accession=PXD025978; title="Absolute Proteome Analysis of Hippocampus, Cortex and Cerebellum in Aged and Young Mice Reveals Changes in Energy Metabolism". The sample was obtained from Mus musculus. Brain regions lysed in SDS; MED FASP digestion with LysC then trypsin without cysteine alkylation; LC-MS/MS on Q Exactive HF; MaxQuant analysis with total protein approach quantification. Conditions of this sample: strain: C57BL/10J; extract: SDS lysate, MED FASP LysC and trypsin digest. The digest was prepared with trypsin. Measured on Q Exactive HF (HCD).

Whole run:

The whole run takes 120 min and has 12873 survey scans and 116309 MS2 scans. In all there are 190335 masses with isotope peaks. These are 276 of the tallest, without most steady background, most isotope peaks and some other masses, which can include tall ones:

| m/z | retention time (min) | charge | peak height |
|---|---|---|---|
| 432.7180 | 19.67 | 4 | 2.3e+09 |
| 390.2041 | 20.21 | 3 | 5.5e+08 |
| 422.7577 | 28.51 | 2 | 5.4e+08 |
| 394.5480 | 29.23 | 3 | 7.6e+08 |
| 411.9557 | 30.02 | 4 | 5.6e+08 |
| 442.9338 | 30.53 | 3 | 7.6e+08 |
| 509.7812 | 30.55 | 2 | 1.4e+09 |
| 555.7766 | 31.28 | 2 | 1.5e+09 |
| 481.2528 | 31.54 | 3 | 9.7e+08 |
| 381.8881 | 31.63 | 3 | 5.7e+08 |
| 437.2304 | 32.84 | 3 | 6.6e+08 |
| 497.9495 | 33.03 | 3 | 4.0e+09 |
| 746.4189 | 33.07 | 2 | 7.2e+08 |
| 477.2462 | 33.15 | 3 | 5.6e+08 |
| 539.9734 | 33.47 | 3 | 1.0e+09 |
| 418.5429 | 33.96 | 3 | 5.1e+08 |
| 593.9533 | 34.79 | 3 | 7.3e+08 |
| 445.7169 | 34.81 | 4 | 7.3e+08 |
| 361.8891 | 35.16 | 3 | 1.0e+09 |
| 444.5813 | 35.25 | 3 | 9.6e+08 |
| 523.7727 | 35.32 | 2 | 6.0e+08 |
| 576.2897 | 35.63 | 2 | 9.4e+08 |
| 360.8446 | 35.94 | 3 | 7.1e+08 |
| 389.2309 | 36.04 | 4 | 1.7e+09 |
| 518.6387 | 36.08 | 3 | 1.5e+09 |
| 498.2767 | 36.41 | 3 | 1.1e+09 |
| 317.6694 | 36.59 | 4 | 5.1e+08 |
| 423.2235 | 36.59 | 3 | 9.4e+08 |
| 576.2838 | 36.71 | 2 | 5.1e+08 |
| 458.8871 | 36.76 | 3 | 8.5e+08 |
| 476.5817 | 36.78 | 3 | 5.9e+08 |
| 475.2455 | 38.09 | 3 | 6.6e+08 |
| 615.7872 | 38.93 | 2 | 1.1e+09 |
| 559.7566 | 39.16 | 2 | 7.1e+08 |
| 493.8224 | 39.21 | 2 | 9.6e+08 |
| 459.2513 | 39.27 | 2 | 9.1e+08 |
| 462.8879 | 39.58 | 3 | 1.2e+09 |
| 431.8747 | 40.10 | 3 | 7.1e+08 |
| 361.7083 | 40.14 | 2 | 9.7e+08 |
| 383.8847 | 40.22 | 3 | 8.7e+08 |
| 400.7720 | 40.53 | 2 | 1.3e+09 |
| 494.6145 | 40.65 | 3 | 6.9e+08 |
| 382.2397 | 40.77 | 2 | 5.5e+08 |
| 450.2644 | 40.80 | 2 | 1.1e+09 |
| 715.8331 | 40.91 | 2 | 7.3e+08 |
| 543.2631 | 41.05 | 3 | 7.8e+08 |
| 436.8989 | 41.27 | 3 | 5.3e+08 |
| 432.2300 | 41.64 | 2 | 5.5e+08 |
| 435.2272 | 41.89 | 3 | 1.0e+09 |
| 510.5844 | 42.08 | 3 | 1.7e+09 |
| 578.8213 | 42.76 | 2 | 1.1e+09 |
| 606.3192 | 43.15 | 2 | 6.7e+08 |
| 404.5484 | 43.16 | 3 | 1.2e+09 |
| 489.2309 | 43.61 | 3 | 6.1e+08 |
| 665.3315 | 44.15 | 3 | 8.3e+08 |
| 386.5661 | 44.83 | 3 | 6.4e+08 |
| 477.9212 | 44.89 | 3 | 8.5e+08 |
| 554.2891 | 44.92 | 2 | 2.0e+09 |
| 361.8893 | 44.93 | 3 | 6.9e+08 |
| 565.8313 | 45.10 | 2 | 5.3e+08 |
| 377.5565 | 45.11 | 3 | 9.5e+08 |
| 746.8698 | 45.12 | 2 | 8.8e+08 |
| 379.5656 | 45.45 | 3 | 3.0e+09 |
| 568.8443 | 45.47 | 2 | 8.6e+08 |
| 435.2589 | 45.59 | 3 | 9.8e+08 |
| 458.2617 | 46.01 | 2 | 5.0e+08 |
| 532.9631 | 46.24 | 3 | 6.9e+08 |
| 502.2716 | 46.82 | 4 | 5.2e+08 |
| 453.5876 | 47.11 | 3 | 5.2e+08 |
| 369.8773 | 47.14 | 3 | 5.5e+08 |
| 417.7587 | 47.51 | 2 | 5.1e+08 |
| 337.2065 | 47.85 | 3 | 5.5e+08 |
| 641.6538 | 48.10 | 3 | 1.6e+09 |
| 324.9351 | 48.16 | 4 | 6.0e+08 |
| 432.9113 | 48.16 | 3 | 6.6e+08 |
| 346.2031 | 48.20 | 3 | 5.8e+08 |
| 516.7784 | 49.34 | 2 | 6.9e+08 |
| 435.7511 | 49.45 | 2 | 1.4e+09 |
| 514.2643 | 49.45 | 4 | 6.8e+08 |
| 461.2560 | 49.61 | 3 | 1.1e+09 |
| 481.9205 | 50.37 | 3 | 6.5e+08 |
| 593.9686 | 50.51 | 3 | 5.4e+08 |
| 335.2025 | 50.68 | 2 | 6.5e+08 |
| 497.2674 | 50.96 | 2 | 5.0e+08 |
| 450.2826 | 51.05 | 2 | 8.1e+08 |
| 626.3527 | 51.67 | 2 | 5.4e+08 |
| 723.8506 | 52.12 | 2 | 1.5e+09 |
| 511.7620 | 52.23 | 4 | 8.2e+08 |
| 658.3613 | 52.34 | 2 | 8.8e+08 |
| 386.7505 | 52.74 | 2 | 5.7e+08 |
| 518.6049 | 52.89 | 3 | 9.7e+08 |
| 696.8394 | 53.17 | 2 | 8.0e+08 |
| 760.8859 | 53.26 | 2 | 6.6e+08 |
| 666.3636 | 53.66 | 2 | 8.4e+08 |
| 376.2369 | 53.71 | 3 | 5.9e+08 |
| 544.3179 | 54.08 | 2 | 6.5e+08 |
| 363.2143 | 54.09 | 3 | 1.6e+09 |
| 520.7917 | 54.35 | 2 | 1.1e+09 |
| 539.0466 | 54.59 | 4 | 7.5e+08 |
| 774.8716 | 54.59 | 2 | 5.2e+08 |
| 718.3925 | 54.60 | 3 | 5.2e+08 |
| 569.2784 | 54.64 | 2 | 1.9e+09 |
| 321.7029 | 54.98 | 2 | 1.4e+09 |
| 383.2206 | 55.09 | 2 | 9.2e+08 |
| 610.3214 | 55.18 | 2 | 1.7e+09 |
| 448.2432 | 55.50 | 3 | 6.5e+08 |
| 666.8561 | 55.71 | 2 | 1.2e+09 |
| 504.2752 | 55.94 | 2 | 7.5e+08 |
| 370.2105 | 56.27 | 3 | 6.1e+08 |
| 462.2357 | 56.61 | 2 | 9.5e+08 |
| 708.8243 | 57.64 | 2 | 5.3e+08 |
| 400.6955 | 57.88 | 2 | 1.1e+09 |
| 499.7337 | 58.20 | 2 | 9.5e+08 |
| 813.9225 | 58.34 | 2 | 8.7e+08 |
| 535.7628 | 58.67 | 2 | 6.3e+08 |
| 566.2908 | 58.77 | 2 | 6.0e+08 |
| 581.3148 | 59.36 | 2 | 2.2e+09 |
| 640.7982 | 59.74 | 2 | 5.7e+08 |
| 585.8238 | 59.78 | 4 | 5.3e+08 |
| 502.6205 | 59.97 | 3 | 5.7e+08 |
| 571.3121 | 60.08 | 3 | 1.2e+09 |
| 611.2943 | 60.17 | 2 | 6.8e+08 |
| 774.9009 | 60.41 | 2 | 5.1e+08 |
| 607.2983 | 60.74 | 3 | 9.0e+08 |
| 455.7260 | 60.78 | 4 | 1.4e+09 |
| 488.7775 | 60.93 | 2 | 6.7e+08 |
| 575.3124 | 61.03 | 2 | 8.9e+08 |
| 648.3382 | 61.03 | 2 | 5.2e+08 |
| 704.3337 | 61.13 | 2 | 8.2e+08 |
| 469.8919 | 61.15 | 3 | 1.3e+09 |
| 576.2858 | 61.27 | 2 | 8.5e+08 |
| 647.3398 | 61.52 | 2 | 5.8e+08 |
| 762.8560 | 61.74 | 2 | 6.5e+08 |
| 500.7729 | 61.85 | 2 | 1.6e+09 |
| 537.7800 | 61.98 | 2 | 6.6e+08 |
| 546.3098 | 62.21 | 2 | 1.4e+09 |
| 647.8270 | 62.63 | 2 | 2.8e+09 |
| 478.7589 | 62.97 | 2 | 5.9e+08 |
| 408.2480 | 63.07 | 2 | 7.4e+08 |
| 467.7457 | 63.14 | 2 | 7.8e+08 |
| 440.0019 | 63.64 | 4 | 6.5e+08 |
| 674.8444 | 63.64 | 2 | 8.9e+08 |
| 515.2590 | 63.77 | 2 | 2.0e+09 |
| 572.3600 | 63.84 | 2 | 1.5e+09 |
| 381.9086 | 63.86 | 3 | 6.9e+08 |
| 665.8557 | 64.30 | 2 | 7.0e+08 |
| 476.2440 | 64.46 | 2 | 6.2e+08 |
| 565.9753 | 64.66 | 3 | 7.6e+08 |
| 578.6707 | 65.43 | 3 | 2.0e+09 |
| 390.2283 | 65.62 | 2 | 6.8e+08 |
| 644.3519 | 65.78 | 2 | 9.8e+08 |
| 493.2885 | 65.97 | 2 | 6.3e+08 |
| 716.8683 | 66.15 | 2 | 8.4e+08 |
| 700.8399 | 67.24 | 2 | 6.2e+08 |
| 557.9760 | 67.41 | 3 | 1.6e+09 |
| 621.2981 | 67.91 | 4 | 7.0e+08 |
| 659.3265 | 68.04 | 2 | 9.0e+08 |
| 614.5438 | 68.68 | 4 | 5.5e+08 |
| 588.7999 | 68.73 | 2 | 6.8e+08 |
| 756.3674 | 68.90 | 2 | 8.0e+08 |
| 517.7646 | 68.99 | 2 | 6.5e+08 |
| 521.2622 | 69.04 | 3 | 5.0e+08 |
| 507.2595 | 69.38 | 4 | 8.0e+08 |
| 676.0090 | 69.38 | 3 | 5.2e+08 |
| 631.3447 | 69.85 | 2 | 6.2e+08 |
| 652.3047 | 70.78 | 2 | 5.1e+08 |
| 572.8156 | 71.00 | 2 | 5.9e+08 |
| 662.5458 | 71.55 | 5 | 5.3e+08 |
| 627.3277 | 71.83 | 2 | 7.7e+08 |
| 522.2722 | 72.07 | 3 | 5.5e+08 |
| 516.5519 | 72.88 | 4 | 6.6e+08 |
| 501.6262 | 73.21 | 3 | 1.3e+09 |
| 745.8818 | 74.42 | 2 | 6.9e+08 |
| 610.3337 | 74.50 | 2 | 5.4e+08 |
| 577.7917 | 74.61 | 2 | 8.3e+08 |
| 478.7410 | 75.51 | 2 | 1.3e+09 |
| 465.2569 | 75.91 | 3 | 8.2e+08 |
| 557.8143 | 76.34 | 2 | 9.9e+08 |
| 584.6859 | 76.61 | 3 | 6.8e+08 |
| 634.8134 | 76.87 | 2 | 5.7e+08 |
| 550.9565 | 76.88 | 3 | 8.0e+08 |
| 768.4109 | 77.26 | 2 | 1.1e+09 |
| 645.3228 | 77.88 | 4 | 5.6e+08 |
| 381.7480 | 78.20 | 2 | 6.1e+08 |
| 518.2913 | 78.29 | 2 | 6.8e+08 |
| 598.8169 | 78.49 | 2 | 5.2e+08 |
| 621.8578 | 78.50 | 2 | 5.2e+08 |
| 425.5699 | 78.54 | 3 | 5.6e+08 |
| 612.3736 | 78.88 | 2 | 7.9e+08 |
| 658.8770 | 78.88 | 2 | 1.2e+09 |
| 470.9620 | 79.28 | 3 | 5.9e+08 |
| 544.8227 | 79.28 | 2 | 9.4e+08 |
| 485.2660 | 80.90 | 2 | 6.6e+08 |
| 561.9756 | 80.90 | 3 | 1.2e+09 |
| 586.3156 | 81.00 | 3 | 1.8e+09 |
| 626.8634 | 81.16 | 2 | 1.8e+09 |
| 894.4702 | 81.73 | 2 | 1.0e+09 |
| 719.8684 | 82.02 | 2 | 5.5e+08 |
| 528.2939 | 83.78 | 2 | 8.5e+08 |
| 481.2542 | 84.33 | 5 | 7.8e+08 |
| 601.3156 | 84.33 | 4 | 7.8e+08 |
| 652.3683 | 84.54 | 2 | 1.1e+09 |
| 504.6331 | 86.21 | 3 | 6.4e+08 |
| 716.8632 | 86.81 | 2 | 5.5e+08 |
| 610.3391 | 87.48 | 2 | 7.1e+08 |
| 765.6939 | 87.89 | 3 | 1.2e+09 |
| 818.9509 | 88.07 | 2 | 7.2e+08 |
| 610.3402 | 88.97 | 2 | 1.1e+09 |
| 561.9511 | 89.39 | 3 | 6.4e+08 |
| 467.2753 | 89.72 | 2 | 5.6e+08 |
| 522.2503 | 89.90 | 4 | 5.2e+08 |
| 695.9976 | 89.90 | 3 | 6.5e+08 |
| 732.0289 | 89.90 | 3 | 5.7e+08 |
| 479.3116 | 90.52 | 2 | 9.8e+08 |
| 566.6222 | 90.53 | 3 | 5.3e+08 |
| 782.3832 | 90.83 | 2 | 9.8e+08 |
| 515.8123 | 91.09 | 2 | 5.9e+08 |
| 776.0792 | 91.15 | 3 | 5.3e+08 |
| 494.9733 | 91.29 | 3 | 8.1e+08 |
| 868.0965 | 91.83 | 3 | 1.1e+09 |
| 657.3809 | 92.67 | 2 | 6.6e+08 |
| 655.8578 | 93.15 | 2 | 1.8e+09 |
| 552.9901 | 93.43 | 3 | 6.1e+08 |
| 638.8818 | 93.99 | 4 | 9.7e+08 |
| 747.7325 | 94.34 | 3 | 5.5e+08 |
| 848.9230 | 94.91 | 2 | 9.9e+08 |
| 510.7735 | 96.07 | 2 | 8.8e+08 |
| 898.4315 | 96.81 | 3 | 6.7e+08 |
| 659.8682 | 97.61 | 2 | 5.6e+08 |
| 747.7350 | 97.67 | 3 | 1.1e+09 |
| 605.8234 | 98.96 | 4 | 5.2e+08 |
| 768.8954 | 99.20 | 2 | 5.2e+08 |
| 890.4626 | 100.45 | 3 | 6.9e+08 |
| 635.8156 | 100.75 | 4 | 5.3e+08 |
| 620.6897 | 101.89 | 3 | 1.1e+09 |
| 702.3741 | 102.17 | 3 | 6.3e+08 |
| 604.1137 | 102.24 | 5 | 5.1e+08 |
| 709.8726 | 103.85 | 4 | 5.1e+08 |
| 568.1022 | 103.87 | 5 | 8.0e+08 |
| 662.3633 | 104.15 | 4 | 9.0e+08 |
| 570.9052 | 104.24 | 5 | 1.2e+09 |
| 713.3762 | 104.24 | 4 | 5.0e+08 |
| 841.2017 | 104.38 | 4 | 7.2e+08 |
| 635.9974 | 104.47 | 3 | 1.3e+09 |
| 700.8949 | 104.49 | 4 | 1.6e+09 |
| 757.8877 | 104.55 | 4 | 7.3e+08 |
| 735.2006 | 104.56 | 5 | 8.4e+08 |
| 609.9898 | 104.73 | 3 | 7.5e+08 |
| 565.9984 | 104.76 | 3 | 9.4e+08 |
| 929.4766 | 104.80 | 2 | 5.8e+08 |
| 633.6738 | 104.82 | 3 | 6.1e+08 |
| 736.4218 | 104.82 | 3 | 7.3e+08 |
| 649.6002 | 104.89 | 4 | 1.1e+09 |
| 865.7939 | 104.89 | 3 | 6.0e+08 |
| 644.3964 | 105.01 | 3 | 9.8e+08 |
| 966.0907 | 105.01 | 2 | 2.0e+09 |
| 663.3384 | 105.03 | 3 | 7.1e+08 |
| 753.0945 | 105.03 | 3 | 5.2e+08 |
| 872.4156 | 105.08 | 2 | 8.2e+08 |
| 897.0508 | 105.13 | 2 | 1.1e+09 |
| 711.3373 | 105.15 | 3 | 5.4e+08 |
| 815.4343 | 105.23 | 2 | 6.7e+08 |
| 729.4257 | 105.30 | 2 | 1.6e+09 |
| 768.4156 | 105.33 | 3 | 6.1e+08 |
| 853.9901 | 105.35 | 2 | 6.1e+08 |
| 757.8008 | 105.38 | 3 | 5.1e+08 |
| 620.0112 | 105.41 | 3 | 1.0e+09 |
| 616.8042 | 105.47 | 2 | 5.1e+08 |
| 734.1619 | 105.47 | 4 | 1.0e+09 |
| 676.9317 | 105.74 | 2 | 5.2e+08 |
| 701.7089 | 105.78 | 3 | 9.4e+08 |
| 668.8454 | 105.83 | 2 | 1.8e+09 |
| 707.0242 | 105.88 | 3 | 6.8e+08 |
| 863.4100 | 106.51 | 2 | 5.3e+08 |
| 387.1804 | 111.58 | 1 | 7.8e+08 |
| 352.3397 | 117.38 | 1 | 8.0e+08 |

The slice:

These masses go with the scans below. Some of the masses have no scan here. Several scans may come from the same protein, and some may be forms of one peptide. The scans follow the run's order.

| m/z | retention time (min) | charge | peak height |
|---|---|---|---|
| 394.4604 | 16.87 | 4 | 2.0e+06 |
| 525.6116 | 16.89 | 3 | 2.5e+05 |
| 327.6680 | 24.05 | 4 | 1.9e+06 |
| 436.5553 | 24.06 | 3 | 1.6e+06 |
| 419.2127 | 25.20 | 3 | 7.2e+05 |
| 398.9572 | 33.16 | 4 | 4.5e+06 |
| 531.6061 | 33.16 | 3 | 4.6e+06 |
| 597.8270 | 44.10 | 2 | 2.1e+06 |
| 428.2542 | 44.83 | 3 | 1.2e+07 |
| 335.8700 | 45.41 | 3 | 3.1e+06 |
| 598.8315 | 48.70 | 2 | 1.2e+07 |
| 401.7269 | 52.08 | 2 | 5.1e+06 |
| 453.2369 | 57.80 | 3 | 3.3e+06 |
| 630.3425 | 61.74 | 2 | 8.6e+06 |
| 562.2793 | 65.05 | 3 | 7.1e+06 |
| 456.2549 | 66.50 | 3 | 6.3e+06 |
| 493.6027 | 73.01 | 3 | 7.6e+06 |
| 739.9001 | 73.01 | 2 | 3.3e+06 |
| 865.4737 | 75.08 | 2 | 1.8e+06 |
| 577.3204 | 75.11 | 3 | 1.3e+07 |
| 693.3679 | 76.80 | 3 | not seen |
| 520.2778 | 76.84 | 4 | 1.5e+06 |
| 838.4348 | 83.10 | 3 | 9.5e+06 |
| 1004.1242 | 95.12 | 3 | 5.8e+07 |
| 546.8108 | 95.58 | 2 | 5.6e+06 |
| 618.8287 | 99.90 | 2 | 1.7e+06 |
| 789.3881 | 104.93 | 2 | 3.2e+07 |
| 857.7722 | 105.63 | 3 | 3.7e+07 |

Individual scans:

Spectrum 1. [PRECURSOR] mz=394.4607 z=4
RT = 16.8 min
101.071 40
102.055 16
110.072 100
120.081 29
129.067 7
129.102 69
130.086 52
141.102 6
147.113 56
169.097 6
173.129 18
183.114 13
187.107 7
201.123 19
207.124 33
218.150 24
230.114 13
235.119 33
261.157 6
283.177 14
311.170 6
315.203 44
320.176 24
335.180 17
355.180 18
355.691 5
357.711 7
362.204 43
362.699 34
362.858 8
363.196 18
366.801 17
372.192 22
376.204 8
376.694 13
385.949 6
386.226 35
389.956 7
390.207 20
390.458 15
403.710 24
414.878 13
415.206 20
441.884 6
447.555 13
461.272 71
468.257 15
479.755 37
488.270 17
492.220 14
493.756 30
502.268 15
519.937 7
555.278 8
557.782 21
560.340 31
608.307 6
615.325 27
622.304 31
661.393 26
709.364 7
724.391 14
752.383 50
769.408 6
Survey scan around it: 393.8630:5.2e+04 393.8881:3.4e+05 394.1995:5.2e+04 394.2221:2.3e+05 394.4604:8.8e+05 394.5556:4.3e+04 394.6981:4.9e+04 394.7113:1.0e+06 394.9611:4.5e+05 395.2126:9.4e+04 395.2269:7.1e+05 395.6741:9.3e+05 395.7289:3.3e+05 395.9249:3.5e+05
Assignments:
a1: 101.071
Imm-E: 102.055
Imm-H: 110.072
Imm-F: 120.081
y1-H2O: 129.102
y1-NH3: 130.086
int. PA-CO: 141.102
y1: 147.113
int. PA: 169.097
y2-NH3: 201.123
int. HP-CO: 207.124
y2: 218.150
int. HP: 235.119
y3: 315.203
b8³⁺: 335.180
y6²⁺: 355.180
b3: 372.192
b6-H2O²⁺: 376.204
b6-NH3²⁺: 376.694
precursor-H2O⁴⁺: 389.956
precursor-NH3⁴⁺: 390.207
precursor-NH3⁴⁺+i: 390.458
y7²⁺: 403.710
b4-NH3: 468.257
int. PHQE: 492.220
b8-NH3²⁺: 493.756
b8²⁺: 502.268
y5-NH3: 555.278
b9-NH3²⁺: 557.782
b5-NH3: 615.325
b10-NH3²⁺: 622.304
y6: 709.364
b6-NH3: 752.383
b6: 769.408
Best candidate: QSRLFHPHQEPAK, 0.99
Apparently also in the isolation window: GATVVTGGK (2+), giving b2 129.067, b3 230.114, y3 261.157, y4 362.204, y5 461.272, y6 560.340, y7 661.393

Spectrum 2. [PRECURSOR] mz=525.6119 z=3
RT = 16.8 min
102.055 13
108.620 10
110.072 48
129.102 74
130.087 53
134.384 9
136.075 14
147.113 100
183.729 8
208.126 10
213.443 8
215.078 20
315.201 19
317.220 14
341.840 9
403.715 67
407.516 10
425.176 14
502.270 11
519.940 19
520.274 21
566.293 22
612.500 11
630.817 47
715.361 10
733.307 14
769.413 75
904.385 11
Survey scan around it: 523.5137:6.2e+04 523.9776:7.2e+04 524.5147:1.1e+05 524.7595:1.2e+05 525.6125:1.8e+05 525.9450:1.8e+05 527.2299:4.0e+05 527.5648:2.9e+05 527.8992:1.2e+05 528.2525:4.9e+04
Same neutral mass as scan 1, at another charge and at about the same time. The peaks in common include that scan's b6, b8²⁺, y1, y3 and y7²⁺.
Assignments:
Imm-E: 102.055
Imm-H: 110.072
y1-H2O: 129.102
y1-NH3: 130.087
y1: 147.113
y3: 315.201
y7²⁺: 403.715
b8²⁺: 502.270
precursor-NH3³⁺: 519.940
precursor-NH3³⁺+i: 520.274
b9²⁺: 566.293
b10²⁺: 630.817
y12-NH3²⁺: 715.361
b6: 769.413
Best candidate: QSRLFHPHQEPAK, 0.90

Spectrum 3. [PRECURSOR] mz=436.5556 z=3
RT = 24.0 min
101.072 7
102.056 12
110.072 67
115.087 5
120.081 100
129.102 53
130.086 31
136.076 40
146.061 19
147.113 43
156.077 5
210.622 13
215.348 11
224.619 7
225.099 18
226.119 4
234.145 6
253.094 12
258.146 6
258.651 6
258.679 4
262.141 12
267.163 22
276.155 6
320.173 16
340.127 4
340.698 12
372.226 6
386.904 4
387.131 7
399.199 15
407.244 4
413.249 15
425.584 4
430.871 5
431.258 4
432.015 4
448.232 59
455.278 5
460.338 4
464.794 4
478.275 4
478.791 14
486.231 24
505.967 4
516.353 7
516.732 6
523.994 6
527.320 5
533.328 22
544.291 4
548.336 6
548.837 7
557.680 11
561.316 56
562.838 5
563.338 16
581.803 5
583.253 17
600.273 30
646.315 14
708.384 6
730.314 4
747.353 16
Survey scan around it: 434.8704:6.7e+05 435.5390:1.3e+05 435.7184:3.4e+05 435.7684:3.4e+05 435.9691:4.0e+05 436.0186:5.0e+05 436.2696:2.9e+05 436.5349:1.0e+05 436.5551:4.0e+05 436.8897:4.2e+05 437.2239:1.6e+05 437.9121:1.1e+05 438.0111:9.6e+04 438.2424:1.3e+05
Assignments:
Imm-Q: 101.072
Imm-H: 110.072
Imm-F: 120.081
y1-H2O: 129.102
y1-NH3: 130.086
Imm-Y: 136.076
y1: 147.113
b3²⁺: 224.619
int. SH: 225.099
int. HD: 253.094
y2: 262.141
b2: 320.173
int. SHD: 340.127
y3: 399.199
b3: 448.232
y4: 486.231
b4-NH3: 544.291
b4: 561.316
y5-NH3: 583.253
y5: 600.273
b5: 708.384
y6-NH3: 730.314
y6: 747.353
Best candidate: YRQLFNSHDK, 0.99

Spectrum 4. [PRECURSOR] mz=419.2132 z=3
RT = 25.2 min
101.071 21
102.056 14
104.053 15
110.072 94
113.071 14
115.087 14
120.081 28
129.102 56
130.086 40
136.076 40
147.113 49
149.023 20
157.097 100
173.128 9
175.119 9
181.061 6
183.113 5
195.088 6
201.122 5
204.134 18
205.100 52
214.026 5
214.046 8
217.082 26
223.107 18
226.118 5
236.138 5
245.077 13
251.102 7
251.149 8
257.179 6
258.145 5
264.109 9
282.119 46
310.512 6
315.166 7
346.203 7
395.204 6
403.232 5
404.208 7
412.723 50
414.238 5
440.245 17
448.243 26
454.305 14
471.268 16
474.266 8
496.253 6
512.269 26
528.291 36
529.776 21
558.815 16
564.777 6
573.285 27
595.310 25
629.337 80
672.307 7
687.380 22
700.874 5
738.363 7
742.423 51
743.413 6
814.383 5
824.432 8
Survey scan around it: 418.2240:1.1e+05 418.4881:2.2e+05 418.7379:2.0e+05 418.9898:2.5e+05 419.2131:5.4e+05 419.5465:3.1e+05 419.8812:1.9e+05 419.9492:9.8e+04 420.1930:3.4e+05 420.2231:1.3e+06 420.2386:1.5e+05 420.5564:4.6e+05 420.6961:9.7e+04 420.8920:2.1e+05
Assignments:
Imm-Q: 101.071
Imm-M: 104.053
Imm-H: 110.072
y1: 175.119
a2: 205.100
y4²⁺: 236.138
int. SGH-H2O: 264.109
int. SGH: 282.119
int. SGHL: 395.204
y8²⁺: 440.245
y4: 471.268
y10²⁺: 512.269
y5: 528.291
y6: 629.337
y7: 742.423
Best candidate: TMSGHLTGPQAR, 0.99

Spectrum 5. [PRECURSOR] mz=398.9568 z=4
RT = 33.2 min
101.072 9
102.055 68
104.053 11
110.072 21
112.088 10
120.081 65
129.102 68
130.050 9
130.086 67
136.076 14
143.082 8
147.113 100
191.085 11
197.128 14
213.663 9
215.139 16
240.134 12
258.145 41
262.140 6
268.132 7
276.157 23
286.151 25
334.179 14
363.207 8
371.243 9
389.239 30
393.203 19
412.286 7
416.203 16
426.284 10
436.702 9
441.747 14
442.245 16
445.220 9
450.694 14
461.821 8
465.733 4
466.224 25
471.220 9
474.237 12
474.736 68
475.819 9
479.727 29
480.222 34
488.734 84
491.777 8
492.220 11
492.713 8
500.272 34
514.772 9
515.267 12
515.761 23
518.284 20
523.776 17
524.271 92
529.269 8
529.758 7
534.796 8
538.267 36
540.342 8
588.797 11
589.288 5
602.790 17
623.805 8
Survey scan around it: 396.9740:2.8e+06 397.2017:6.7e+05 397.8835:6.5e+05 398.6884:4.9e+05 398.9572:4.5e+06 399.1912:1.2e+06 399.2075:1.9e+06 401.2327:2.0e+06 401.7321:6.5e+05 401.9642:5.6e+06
Assignments:
Imm-E: 102.055
Imm-R-NH3: 112.088
Imm-F: 120.081
y1-H2O: 129.102
y1-NH3: 130.086
y1: 147.113
y2-H2O: 258.145
y2: 276.157
b2: 286.151
y3: 389.239
b7-NH3²⁺: 436.702
b7²⁺: 445.220
b8-H2O²⁺: 479.727
b8-NH3²⁺: 480.222
b8²⁺: 488.734
y4-H2O: 500.272
y9-H2O²⁺: 514.772
y9-NH3²⁺: 515.267
y4: 518.284
y9²⁺: 523.776
b9-H2O²⁺: 529.269
b9-NH3²⁺: 529.758
b9²⁺: 538.267
y10-NH3²⁺: 588.797
b10²⁺: 602.790
Best candidate: RENFERGSVELEK, 0.99

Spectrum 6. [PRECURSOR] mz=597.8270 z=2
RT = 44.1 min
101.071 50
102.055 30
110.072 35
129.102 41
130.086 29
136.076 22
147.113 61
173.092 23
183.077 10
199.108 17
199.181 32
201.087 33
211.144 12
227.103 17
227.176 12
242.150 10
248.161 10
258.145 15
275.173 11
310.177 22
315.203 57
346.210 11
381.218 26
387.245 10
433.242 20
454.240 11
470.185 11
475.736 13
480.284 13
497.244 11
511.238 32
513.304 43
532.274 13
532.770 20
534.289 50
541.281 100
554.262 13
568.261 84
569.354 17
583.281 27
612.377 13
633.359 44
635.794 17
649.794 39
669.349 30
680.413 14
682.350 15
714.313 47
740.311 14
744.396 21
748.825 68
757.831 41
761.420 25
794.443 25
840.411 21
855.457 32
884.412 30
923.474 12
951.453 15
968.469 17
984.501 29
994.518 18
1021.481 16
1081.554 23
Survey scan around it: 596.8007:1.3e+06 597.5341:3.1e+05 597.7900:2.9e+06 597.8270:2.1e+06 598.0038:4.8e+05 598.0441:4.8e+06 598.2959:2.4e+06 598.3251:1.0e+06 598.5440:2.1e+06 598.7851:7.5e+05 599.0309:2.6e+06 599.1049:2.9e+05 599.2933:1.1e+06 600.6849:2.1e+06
Assignments:
Imm-E: 102.055
y1-H2O: 129.102
y1-NH3: 130.086
y1: 147.113
b2: 211.144
y3: 315.203
y5: 513.304
y10-H2O²⁺: 532.274
y10-NH3²⁺: 532.770
y10²⁺: 541.281
y6: 612.377
y8: 855.457
y9: 984.501
y10: 1081.554
Best candidate: IPENEVPTPAK, 0.90

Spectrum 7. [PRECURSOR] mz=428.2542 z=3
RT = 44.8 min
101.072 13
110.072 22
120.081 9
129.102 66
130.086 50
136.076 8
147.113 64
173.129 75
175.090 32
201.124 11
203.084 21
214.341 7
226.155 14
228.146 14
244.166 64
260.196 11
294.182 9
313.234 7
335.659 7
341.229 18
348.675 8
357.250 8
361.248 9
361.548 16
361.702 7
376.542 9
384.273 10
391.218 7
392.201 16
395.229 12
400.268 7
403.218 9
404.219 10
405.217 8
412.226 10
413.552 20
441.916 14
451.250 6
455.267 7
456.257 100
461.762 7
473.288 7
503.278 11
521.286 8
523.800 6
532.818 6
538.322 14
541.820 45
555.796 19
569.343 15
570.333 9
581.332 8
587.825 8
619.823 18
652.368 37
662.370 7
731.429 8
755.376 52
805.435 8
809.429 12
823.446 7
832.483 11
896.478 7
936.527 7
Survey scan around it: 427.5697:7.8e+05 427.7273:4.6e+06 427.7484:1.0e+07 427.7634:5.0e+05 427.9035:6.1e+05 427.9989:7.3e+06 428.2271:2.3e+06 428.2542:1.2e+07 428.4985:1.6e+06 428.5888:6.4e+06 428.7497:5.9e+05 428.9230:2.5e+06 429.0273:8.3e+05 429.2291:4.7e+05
Assignments:
Imm-H: 110.072
y1-H2O: 129.102
y1-NH3: 130.086
y1: 147.113
a2: 173.129
b2: 201.124
y2: 260.196
b6²⁺: 348.675
y3: 361.248
y9³⁺: 361.548
b7²⁺: 405.217
b8²⁺: 461.762
y8²⁺: 473.288
b9-H2O²⁺: 503.278
y9-H2O²⁺: 532.818
y9²⁺: 541.820
b7: 809.429
Best candidate: SLHRDSLLTLK, 0.99

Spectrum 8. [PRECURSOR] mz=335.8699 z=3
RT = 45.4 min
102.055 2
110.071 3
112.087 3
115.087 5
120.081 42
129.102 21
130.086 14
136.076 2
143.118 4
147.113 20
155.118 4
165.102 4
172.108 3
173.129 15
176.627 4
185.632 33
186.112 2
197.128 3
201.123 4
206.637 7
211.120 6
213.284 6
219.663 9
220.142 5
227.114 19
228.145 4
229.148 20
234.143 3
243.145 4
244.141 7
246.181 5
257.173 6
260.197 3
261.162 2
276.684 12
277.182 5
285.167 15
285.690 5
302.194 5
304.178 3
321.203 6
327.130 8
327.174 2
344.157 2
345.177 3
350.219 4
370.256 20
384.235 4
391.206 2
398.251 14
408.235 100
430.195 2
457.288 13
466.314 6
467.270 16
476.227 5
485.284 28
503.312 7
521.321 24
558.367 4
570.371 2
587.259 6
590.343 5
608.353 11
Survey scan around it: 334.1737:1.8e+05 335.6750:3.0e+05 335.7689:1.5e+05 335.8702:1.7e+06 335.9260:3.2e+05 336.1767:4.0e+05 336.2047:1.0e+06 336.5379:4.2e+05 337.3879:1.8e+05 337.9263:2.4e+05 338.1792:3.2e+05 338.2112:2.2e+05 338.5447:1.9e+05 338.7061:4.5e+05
Assignments: no ion series assigned
Best candidate: unidentified

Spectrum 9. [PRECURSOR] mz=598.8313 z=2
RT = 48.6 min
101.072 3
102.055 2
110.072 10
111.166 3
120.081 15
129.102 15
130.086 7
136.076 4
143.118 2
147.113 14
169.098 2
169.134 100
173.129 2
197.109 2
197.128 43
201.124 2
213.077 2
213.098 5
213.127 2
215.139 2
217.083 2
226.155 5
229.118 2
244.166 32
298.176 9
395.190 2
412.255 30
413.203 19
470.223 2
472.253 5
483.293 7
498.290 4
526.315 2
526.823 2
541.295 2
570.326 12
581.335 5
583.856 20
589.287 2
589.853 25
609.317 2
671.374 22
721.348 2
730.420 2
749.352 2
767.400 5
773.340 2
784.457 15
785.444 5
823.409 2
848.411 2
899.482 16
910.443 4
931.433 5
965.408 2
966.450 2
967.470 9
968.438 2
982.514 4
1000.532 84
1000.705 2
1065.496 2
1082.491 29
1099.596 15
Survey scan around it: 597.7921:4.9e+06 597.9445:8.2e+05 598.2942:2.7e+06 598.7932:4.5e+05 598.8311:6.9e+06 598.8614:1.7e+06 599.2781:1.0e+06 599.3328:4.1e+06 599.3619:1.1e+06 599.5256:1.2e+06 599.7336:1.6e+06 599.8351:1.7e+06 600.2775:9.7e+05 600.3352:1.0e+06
Assignments:
y1-H2O: 129.102
y1-NH3: 130.086
y1: 147.113
int. AP: 169.098
a2: 169.134
int. VT-CO: 173.129
b2: 197.128
int. VT: 201.124
int. LT: 215.139
int. TD: 217.083
y2-H2O: 226.155
int. DL: 229.118
y2: 244.166
b3: 298.176
b4-H2O: 395.190
y4: 412.255
b4: 413.203
y5: 483.293
y11-H2O²⁺: 541.295
y6: 570.326
y7: 671.374
b8-H2O: 767.400
y8: 784.457
y9: 899.482
y10-H2O: 982.514
y10: 1000.532
y11: 1099.596
Best candidate: PVTDLTSAPAPK, 0.99

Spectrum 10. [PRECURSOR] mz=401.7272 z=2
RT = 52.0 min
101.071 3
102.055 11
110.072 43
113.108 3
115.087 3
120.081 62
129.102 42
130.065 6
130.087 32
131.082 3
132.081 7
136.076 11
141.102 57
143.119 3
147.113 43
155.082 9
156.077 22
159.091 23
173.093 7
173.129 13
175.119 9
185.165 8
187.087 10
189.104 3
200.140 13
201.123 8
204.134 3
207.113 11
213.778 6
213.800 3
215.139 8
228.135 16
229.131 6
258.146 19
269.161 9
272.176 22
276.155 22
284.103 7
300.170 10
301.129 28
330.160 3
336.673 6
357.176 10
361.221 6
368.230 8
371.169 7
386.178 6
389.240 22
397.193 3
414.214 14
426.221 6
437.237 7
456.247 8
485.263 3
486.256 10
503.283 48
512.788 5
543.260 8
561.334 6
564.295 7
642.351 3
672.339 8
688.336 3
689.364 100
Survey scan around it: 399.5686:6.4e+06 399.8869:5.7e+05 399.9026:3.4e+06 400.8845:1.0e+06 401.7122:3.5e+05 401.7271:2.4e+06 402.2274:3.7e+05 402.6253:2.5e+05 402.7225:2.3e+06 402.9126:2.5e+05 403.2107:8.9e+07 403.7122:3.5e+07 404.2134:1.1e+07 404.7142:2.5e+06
Assignments:
Imm-E: 102.055
y1-H2O: 129.102
y1-NH3: 130.087
y1: 147.113
Imm-W: 159.091
int. LGG: 228.135
a2: 272.176
b2: 300.170
int. LGGE: 357.176
y3: 389.240
b4: 414.214
y5-NH3: 486.256
y5: 503.283
b5: 543.260
Best candidate: WLGGELK, 0.75

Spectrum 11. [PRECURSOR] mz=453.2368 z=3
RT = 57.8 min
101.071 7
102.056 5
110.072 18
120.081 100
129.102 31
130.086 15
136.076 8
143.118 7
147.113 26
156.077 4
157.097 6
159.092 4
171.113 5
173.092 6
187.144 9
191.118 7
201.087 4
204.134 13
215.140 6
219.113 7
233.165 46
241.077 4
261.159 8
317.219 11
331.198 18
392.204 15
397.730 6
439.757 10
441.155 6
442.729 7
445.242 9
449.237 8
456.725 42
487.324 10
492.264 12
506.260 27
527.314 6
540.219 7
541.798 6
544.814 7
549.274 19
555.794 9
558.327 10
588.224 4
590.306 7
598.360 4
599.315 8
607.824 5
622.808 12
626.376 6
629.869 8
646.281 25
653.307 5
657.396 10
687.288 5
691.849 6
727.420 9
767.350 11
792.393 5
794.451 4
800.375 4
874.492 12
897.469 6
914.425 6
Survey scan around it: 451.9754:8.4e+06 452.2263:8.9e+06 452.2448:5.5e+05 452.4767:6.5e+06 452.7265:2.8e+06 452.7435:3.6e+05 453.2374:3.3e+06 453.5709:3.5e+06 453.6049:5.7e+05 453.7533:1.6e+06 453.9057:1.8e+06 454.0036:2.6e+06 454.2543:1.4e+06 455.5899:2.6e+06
Assignments:
Imm-E: 102.056
Imm-H: 110.072
Imm-F: 120.081
y1-H2O: 129.102
y1-NH3: 130.086
y1: 147.113
y3-H2O²⁺: 157.097
int. AE-CO: 173.092
int. FA-CO: 191.118
int. AE: 201.087
int. FA: 219.113
a2: 233.165
int. CH: 241.077
b2: 261.159
y3: 331.198
y7²⁺: 397.730
int. AECH: 441.155
y4: 445.242
y8²⁺: 449.237
y10²⁺: 549.274
y5: 558.327
y11²⁺: 622.808
y6: 657.396
y7: 794.451
b7: 800.375
y8: 897.469
Best candidate: LFAECHVINPSK, 0.99

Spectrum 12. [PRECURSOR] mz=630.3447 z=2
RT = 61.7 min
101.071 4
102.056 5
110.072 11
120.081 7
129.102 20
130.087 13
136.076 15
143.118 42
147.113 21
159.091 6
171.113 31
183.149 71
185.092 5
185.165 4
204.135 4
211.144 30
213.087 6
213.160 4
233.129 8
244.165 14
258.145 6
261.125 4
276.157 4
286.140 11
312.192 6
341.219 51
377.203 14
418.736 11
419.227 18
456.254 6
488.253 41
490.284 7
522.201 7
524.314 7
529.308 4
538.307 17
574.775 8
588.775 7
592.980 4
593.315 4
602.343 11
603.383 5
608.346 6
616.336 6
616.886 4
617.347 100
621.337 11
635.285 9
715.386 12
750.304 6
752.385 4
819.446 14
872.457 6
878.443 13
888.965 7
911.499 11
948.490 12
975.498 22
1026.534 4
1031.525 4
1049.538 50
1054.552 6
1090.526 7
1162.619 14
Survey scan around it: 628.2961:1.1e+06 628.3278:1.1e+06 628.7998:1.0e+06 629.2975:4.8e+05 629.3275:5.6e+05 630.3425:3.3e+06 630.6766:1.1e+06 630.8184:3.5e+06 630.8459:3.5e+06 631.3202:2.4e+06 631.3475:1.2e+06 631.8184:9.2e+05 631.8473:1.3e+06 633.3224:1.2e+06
Assignments:
Imm-E: 102.056
y1-H2O: 129.102
y1-NH3: 130.087
y1: 147.113
a2: 183.149
b2: 211.144
y2-H2O: 258.145
y2: 276.157
b3: 312.192
y3: 377.203
y4: 490.284
precursor-H2O²⁺: 621.337
y6-NH3: 715.386
b7-H2O: 752.385
y7: 819.446
y8: 948.490
y9-H2O: 1031.525
y9: 1049.538
y10: 1162.619
Best candidate: PLTESELLTEK, 0.99

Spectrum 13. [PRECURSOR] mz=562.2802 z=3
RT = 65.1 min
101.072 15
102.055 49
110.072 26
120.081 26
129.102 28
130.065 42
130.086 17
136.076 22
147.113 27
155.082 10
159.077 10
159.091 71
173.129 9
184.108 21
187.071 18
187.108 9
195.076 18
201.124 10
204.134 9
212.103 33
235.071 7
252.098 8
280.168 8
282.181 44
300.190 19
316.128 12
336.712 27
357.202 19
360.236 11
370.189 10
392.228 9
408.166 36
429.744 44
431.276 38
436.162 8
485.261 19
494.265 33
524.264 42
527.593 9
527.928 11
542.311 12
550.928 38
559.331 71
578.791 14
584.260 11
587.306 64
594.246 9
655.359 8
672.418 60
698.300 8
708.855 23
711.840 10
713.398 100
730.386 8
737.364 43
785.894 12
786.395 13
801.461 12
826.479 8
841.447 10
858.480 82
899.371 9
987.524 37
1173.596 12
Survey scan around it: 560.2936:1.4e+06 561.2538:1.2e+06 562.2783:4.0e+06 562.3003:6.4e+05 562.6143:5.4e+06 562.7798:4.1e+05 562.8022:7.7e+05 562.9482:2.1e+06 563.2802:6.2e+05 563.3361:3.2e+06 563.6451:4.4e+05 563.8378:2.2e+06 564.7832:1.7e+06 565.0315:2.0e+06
Assignments:
Imm-Q: 101.072
Imm-E: 102.055
y1-H2O: 129.102
y1-NH3: 130.086
y1: 147.113
int. PG: 155.082
int. EG-CO: 159.077
Imm-W: 159.091
a2: 184.108
int. EG: 187.071
y2-NH3: 187.108
b2-NH3: 195.076
y2: 204.134
b2: 212.103
b3-NH3: 252.098
y5²⁺: 280.168
int. WE: 316.128
y6²⁺: 336.712
y3: 360.236
y7-H2O²⁺: 392.228
y8²⁺: 429.744
y4: 431.276
y9-H2O²⁺: 485.261
y9²⁺: 494.265
y14³⁺: 524.264
y5-NH3: 542.311
y5: 559.331
y10-NH3²⁺: 578.791
int. PGGWW: 584.260
y10²⁺: 587.306
y6: 672.418
b6: 698.300
y12²⁺: 708.855
y13²⁺: 737.364
y14²⁺: 785.894
y14²⁺+i: 786.395
y7: 801.461
y8-NH3: 841.447
y8: 858.480
y9: 987.524
y10: 1173.596
Best candidate: NPGGWWEGELQARGK, 0.99

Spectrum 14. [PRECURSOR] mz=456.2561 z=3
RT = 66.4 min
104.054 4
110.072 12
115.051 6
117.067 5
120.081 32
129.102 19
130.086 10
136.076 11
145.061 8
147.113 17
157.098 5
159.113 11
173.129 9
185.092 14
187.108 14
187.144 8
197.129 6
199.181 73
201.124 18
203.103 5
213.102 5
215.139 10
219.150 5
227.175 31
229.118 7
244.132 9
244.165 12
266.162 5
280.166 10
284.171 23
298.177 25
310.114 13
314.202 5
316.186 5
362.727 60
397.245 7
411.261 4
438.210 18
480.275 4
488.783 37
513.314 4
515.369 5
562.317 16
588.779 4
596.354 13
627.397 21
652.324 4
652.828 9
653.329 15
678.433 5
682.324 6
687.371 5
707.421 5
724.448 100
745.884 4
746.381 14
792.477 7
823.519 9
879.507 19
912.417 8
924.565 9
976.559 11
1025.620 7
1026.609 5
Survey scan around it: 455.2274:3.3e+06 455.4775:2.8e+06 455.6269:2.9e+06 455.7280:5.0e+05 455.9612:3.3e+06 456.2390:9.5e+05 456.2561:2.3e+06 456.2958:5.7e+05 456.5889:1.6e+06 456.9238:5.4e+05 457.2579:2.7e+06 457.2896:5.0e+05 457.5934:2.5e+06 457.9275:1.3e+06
Assignments:
a2: 117.067
Imm-F: 120.081
y1-H2O: 129.102
y1-NH3: 130.086
Imm-Y: 136.076
b2: 145.061
y1: 147.113
b3: 244.132
y8-NH3²⁺: 480.275
y8²⁺: 488.783
y4: 515.369
y9²⁺: 562.317
y5: 678.433
y6: 792.477
y7: 879.507
y8: 976.559
Best candidate: SGVFPSNYVRLK, 0.99
Apparently also in the isolation window: ILITTVPPNLRK (3+), giving b2 227.175, y5 627.397, y6 724.448, y7 823.519, y8 924.565, y9 1025.620

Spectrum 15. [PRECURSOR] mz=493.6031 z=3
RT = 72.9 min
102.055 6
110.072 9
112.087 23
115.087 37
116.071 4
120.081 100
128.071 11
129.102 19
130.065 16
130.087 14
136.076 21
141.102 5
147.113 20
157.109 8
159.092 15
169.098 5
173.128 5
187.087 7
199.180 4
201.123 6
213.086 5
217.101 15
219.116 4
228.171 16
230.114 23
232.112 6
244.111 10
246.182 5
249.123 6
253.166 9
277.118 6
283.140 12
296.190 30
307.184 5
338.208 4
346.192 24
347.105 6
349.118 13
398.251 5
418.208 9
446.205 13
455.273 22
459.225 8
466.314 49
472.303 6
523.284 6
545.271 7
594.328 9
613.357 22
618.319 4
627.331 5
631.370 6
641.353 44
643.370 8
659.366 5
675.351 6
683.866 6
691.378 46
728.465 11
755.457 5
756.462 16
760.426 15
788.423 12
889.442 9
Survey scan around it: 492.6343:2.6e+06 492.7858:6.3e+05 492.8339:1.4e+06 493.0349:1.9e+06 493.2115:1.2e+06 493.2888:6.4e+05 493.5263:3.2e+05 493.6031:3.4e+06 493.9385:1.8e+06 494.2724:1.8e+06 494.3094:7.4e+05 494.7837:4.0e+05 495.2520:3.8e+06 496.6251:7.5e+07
Assignments:
Imm-R-NH3: 112.087
Imm-F: 120.081
y1-H2O: 129.102
y1-NH3: 130.087
Imm-Y: 136.076
y1: 147.113
Imm-W: 159.092
y2-H2O: 228.171
y2: 246.182
int. PAN: 283.140
y6²⁺: 346.192
b3: 398.251
int. PANY: 446.205
b4: 455.273
y4: 523.284
int. PANYV: 545.271
y5: 594.328
a5: 613.357
b5: 641.353
y6: 691.378
a6: 760.426
b6: 788.423
Best candidate: RQIGWFPANYVK, 0.99

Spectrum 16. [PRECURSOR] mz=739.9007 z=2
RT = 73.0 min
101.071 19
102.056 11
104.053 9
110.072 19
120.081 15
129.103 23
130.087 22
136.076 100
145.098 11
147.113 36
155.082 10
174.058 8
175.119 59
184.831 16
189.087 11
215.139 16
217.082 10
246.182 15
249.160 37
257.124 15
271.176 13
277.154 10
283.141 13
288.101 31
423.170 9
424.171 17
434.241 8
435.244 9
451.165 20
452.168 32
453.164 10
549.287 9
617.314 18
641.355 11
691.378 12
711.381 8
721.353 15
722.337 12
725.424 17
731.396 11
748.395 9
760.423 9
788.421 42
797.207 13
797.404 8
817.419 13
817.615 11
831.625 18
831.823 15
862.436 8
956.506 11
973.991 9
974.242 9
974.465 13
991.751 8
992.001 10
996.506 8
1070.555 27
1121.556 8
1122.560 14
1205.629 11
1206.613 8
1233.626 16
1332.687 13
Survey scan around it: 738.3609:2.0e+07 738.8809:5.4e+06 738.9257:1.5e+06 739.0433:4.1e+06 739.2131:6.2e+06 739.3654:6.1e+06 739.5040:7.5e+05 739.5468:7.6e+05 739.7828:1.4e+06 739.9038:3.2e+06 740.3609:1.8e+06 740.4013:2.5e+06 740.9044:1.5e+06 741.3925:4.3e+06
The same neutral mass as scan 15, at another charge and at about the same time. The peaks in common include scan 15's b5, b6, y1, y2 and y6.
Assignments:
Imm-Q: 101.071
Imm-F: 120.081
y1-H2O: 129.103
y1-NH3: 130.087
Imm-Y: 136.076
y1: 147.113
y2: 246.182
int. PAN: 283.141
b10²⁺: 617.314
b5: 641.355
y6: 691.378
a6: 760.423
b6: 788.421
b8: 956.506
b9: 1070.555
a10: 1205.629
b10: 1233.626
b11: 1332.687
Best candidate: RQIGWFPANYVK, 0.99

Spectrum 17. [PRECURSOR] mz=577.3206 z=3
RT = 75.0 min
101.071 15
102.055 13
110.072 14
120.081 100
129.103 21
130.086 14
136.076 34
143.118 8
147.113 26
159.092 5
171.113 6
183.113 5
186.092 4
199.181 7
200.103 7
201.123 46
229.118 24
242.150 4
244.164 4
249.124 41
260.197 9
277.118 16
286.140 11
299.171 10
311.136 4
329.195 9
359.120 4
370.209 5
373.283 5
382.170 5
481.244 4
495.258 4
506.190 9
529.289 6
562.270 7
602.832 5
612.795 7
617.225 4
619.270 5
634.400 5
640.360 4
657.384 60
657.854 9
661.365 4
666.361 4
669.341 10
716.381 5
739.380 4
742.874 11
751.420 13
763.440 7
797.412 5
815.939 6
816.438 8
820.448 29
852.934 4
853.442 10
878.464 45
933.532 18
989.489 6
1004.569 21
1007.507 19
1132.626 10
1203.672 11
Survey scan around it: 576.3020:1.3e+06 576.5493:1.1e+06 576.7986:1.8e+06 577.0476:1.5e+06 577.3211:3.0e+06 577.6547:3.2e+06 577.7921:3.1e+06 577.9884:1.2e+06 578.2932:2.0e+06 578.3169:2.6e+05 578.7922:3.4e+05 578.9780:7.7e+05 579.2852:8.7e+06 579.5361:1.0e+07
Assignments:
Imm-Q: 101.071
Imm-E: 102.055
y1-H2O: 129.103
y1-NH3: 130.086
Imm-Y: 136.076
int. GL-CO: 143.118
y1: 147.113
Imm-W: 159.092
int. GL: 171.113
int. QA: 200.103
a2: 201.123
b2: 229.118
int. LQ: 242.150
b3: 286.140
int. GLQ: 299.171
y5²⁺: 329.195
int. GLQA: 370.209
y5-NH3: 640.360
y5: 657.384
y11-NH3²⁺: 657.854
y11²⁺: 666.361
y13²⁺: 751.420
b8: 797.412
y14²⁺: 815.939
y14²⁺+i: 816.438
y6: 820.448
y7: 933.532
y8: 1004.569
y9: 1132.626
y10: 1203.672
Best candidate: VEGLQAQALYPWRAK, 0.99
Apparently also in the isolation window: FEDENFILK (2+), giving y2 260.197, b2 277.118, y3 373.283, y6 763.440, y7 878.464, y8 1007.507

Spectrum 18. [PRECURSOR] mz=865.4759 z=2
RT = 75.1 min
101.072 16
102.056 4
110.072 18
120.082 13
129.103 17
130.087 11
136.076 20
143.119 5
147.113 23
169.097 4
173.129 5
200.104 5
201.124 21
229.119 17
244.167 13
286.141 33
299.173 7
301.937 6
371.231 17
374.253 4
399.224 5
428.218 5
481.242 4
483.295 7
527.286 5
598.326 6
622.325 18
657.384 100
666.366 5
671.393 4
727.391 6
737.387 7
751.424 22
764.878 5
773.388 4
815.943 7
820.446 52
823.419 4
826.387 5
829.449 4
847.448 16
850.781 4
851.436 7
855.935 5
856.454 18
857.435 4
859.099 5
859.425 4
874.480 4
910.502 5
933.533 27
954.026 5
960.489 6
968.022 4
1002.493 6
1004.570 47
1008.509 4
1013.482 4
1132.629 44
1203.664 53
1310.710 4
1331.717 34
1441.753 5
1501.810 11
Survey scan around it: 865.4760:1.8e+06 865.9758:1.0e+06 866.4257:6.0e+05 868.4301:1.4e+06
The same neutral mass as scan 17, in a different charge state and at about the same time. The peaks in common include scan 17's y6, y7, y8, y9, y10, y11²⁺, y13²⁺ and y14²⁺.
Assignments:
Imm-Q: 101.072
Imm-E: 102.056
y1-H2O: 129.103
y1-NH3: 130.087
Imm-Y: 136.076
y1: 147.113
int. QA: 200.104
a2: 201.124
b2: 229.119
b3: 286.141
int. GLQ: 299.173
a4: 371.231
y3: 374.253
b4: 399.224
int. EGLQ: 428.218
b5: 527.286
b6: 598.326
y5: 657.384
y11²⁺: 666.366
y13²⁺: 751.424
y14²⁺: 815.943
y6: 820.446
b9: 910.502
y7: 933.533
y8: 1004.570
y9: 1132.629
y10: 1203.664
y11: 1331.717
Best candidate: VEGLQAQALYPWRAK, 0.99

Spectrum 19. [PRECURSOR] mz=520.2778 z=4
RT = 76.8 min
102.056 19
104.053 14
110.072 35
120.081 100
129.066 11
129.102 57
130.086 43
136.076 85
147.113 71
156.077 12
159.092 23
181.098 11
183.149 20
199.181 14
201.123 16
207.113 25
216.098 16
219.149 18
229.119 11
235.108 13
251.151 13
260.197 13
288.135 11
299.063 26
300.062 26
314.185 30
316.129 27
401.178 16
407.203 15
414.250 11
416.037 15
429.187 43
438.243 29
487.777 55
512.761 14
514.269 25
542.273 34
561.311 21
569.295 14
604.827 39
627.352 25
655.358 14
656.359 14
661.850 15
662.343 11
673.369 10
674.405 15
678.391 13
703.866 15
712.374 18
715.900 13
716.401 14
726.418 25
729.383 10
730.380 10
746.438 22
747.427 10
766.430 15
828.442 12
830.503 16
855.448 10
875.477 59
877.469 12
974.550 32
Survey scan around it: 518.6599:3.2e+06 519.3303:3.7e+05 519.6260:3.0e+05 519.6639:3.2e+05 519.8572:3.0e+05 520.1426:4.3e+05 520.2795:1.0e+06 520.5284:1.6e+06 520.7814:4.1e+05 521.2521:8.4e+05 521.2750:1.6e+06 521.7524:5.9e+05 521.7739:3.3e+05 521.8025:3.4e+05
Assignments:
Imm-E: 102.056
Imm-H: 110.072
Imm-F: 120.081
y1-H2O: 129.102
y1-NH3: 130.086
Imm-Y: 136.076
y1: 147.113
int. VE-CO: 201.123
int. SF-CO: 207.113
int. TN: 216.098
int. VE: 229.119
int. SF: 235.108
int. HL: 251.151
y2: 260.197
b3: 429.187
y7²⁺: 438.243
y8²⁺: 487.777
b4: 542.273
y9²⁺: 561.311
y10²⁺: 604.827
b5: 655.358
y11²⁺: 661.850
y12-NH3²⁺: 703.866
y12²⁺: 712.374
y6: 746.438
y7: 875.477
y8: 974.550
Best candidate: YQHLITNSFVECNRLLK, 0.99

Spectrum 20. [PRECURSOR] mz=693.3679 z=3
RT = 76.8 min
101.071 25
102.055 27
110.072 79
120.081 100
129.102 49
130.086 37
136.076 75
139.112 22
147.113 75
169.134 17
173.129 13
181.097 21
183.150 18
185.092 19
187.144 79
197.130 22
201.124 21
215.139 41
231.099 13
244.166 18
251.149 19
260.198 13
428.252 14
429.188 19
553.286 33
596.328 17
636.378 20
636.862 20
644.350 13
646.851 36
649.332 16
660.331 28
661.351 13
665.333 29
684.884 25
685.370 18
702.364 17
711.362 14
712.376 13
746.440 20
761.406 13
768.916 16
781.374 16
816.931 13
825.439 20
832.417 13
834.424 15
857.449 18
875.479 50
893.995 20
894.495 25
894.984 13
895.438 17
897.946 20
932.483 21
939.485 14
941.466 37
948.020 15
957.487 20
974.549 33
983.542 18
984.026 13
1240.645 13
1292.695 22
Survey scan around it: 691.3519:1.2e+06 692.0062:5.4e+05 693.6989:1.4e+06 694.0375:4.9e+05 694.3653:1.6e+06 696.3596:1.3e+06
The same neutral mass as scan 19, at another charge and at about the same time. Recurring here: that scan's b3, y1, y2, y6, y7, y8 and y12²⁺.
Assignments:
Imm-Q: 101.071
Imm-E: 102.055
Imm-H: 110.072
Imm-F: 120.081
y1-H2O: 129.102
y1-NH3: 130.086
Imm-Y: 136.076
y1: 147.113
y3²⁺: 187.144
int. IT-H2O: 197.130
int. IT: 215.139
int. HL: 251.149
y2: 260.198
b3: 429.188
y15³⁺: 596.328
y12²⁺: 712.376
y6: 746.440
y13²⁺: 768.916
y14-NH3²⁺: 816.931
y7: 875.479
y15²⁺: 893.995
y15²⁺+i: 894.495
b8-H2O: 939.485
b8: 957.487
y8: 974.549
Best candidate: YQHLITNSFVECNRLLK, 0.99

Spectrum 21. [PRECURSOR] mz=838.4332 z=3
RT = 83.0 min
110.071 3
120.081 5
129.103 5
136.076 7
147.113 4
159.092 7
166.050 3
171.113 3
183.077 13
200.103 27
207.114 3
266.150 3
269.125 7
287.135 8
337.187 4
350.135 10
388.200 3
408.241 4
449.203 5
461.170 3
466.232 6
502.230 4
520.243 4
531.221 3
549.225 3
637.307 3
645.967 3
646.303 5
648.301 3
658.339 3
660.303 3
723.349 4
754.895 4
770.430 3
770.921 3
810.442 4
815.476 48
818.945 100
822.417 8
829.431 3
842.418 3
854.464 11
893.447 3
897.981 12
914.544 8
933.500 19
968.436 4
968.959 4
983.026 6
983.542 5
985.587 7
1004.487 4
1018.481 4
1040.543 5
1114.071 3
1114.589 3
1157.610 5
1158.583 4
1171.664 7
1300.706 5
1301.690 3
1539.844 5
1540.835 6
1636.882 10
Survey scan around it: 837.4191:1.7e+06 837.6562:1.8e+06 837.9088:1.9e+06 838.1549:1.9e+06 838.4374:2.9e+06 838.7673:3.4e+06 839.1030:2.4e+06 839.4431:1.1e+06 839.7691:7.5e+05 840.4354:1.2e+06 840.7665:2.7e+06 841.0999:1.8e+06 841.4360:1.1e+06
Assignments:
Imm-F: 120.081
y1-H2O: 129.103
y1: 147.113
Imm-W: 159.092
int. VA: 171.113
b2-NH3: 183.077
b2: 200.103
int. APP: 266.150
b3-H2O: 269.125
b3: 287.135
int. APPA: 337.187
int. SFD: 350.135
y7²⁺: 408.241
int. SFDV: 449.203
int. PPAAE: 466.232
b5-H2O: 531.221
b5: 549.225
b6: 648.301
y15-NH3²⁺: 810.442
y7: 815.476
y15²⁺: 818.945
y16²⁺: 854.464
y17²⁺: 897.981
y8: 914.544
y18²⁺: 933.500
y19²⁺: 983.026
y9: 985.587
y20²⁺: 1040.543
y21²⁺: 1114.071
y22²⁺: 1157.610
y10: 1171.664
y11: 1300.706
y14: 1539.844
y14+i: 1540.835
y15: 1636.882
Best candidate: AQSFDVASAPPAAEWAVPQSSRLK, 0.99

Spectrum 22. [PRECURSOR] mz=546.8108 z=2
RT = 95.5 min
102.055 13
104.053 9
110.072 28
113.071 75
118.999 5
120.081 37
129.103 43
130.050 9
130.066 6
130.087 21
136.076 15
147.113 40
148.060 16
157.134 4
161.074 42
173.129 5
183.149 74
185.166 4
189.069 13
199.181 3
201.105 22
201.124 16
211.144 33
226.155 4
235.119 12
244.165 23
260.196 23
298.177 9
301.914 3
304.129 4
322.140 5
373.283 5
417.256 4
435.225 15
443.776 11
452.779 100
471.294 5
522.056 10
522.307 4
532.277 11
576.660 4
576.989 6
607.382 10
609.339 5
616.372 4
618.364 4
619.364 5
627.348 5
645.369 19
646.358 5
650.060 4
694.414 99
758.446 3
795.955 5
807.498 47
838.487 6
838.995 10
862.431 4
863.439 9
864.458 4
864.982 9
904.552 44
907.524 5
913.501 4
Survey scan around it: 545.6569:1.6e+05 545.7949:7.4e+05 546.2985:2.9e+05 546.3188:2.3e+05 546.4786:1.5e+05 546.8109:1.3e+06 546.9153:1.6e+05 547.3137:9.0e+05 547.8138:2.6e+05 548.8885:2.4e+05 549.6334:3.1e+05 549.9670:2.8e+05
Assignments:
Imm-M: 104.053
Imm-F: 120.081
y1-H2O: 129.103
y1-NH3: 130.087
y1: 147.113
a2: 161.074
int. LS-CO: 173.129
int. PL-CO: 183.149
b2: 189.069
int. LS: 201.124
int. PL: 211.144
y2: 260.196
int. PLS: 298.177
int. SSF-H2O: 304.129
int. SSF: 322.140
y3: 373.283
int. LSSF: 435.225
y8-H2O²⁺: 443.776
y8²⁺: 452.779
int. PLSSF: 532.277
y5: 607.382
y6: 694.414
y7: 807.498
y8: 904.552
Best candidate: GMPLSSFILK, 0.95

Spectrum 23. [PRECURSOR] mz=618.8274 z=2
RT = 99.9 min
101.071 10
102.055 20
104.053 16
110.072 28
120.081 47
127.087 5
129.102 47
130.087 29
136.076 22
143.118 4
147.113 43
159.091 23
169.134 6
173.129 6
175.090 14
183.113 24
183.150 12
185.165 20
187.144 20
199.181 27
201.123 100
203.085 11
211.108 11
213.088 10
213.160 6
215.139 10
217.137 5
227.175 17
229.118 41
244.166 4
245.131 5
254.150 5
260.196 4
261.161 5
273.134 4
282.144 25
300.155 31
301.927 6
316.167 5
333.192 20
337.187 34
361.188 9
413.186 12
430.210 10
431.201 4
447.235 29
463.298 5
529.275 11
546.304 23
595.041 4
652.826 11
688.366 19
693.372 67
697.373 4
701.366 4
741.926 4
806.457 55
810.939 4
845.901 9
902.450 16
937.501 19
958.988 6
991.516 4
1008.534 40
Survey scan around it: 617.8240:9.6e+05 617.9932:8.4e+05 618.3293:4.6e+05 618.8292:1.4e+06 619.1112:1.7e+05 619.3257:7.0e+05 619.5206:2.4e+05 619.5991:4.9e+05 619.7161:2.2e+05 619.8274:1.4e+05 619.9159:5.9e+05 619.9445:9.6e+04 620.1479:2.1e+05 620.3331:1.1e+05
Assignments:
a1: 102.055
Imm-M: 104.053
Imm-F: 120.081
y1-H2O: 129.102
y1-NH3: 130.087
y1: 147.113
Imm-W: 159.091
int. AM-CO: 175.090
a2: 201.123
int. AM: 203.085
b2-H2O: 211.108
int. MI-CO: 217.137
b2: 229.118
int. MI: 245.131
int. IF: 261.161
b3-H2O: 282.144
b3: 300.155
y2-NH3: 316.167
y2: 333.192
int. FVN: 361.188
b4-H2O: 413.186
y3-NH3: 430.210
b4: 431.201
y3: 447.235
y4-NH3: 529.275
y4: 546.304
y5: 693.372
y6: 806.457
y7: 937.501
y8-NH3: 991.516
y8: 1008.534
Best candidate: EVAMIFVNWK, 0.99

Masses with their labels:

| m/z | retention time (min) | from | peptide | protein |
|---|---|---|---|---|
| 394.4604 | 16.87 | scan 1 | QSRLFHPHQEPAK | Itsn1 |
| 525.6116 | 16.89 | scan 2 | QSRLFHPHQEPAK | Itsn1 |
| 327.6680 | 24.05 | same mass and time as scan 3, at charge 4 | YRQLFNSHDK | Itsn1 |
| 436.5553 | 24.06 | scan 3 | YRQLFNSHDK | Itsn1 |
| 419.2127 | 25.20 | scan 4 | TMSGHLTGPQAR | Itsn1 |
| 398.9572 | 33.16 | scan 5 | RENFERGSVELEK | Itsn1 |
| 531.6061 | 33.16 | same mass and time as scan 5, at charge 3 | RENFERGSVELEK | Itsn1 |
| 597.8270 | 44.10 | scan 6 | IPENEVPTPAK | Itsn1 |
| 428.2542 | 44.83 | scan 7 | SLHRDSLLTLK | Itsn1 |
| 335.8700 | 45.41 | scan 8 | not assigned | - |
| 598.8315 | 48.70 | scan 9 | PVTDLTSAPAPK | Itsn1 |
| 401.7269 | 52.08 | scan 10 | WLGGELK (uncertain) | Itsn1, if the peptide is right |
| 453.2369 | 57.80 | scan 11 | LFAECHVINPSK | Arih1 |
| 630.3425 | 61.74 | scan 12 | PLTESELLTEK | Itsn1 |
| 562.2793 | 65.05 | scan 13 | NPGGWWEGELQARGK | Itsn1 |
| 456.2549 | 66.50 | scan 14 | SGVFPSNYVRLK | Itsn1 |
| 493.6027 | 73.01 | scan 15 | RQIGWFPANYVK | Itsn1 |
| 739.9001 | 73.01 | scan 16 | RQIGWFPANYVK | Itsn1 |
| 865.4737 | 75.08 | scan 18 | VEGLQAQALYPWRAK | Itsn1 |
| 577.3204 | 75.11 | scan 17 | VEGLQAQALYPWRAK | Itsn1 |
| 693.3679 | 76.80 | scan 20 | YQHLITNSFVECNRLLK | Arih1 |
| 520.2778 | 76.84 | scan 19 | YQHLITNSFVECNRLLK | Arih1 |
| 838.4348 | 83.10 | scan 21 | AQSFDVASAPPAAEWAVPQSSRLK | Itsn1 |
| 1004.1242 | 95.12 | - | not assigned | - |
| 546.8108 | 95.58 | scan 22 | GMPLSSFILK | Itsn1 (or a close relative) |
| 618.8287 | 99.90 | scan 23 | EVAMIFVNWK | Itsn1 |
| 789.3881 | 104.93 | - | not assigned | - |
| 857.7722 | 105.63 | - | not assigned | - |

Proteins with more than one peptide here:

- Scans 1, 2, 3, 4, 5, 6, 7, 9, 12, 13, 14, 15, 16, 17, 18, 21, 22 and 23: 15 peptides of Intersectin-1 (Itsn1, Q9Z0R4). These scans cover residues 201-246, 354-366, 558-568, 703-715, 797-819, 906-920, 1040-1051, 1100-1114, 1116-1127, 1259-1279 and 1361-1370 of its 1714 residues. 1 of the peptides could also come from a close relative. Scan 10 may belong here too.
- Scans 11, 19 and 20: 2 peptides of E3 ubiquitin-protein ligase ARIH1 (Arih1, Q9Z1K5). These scans cover residues 155-166 and 256-272 of its 555 residues.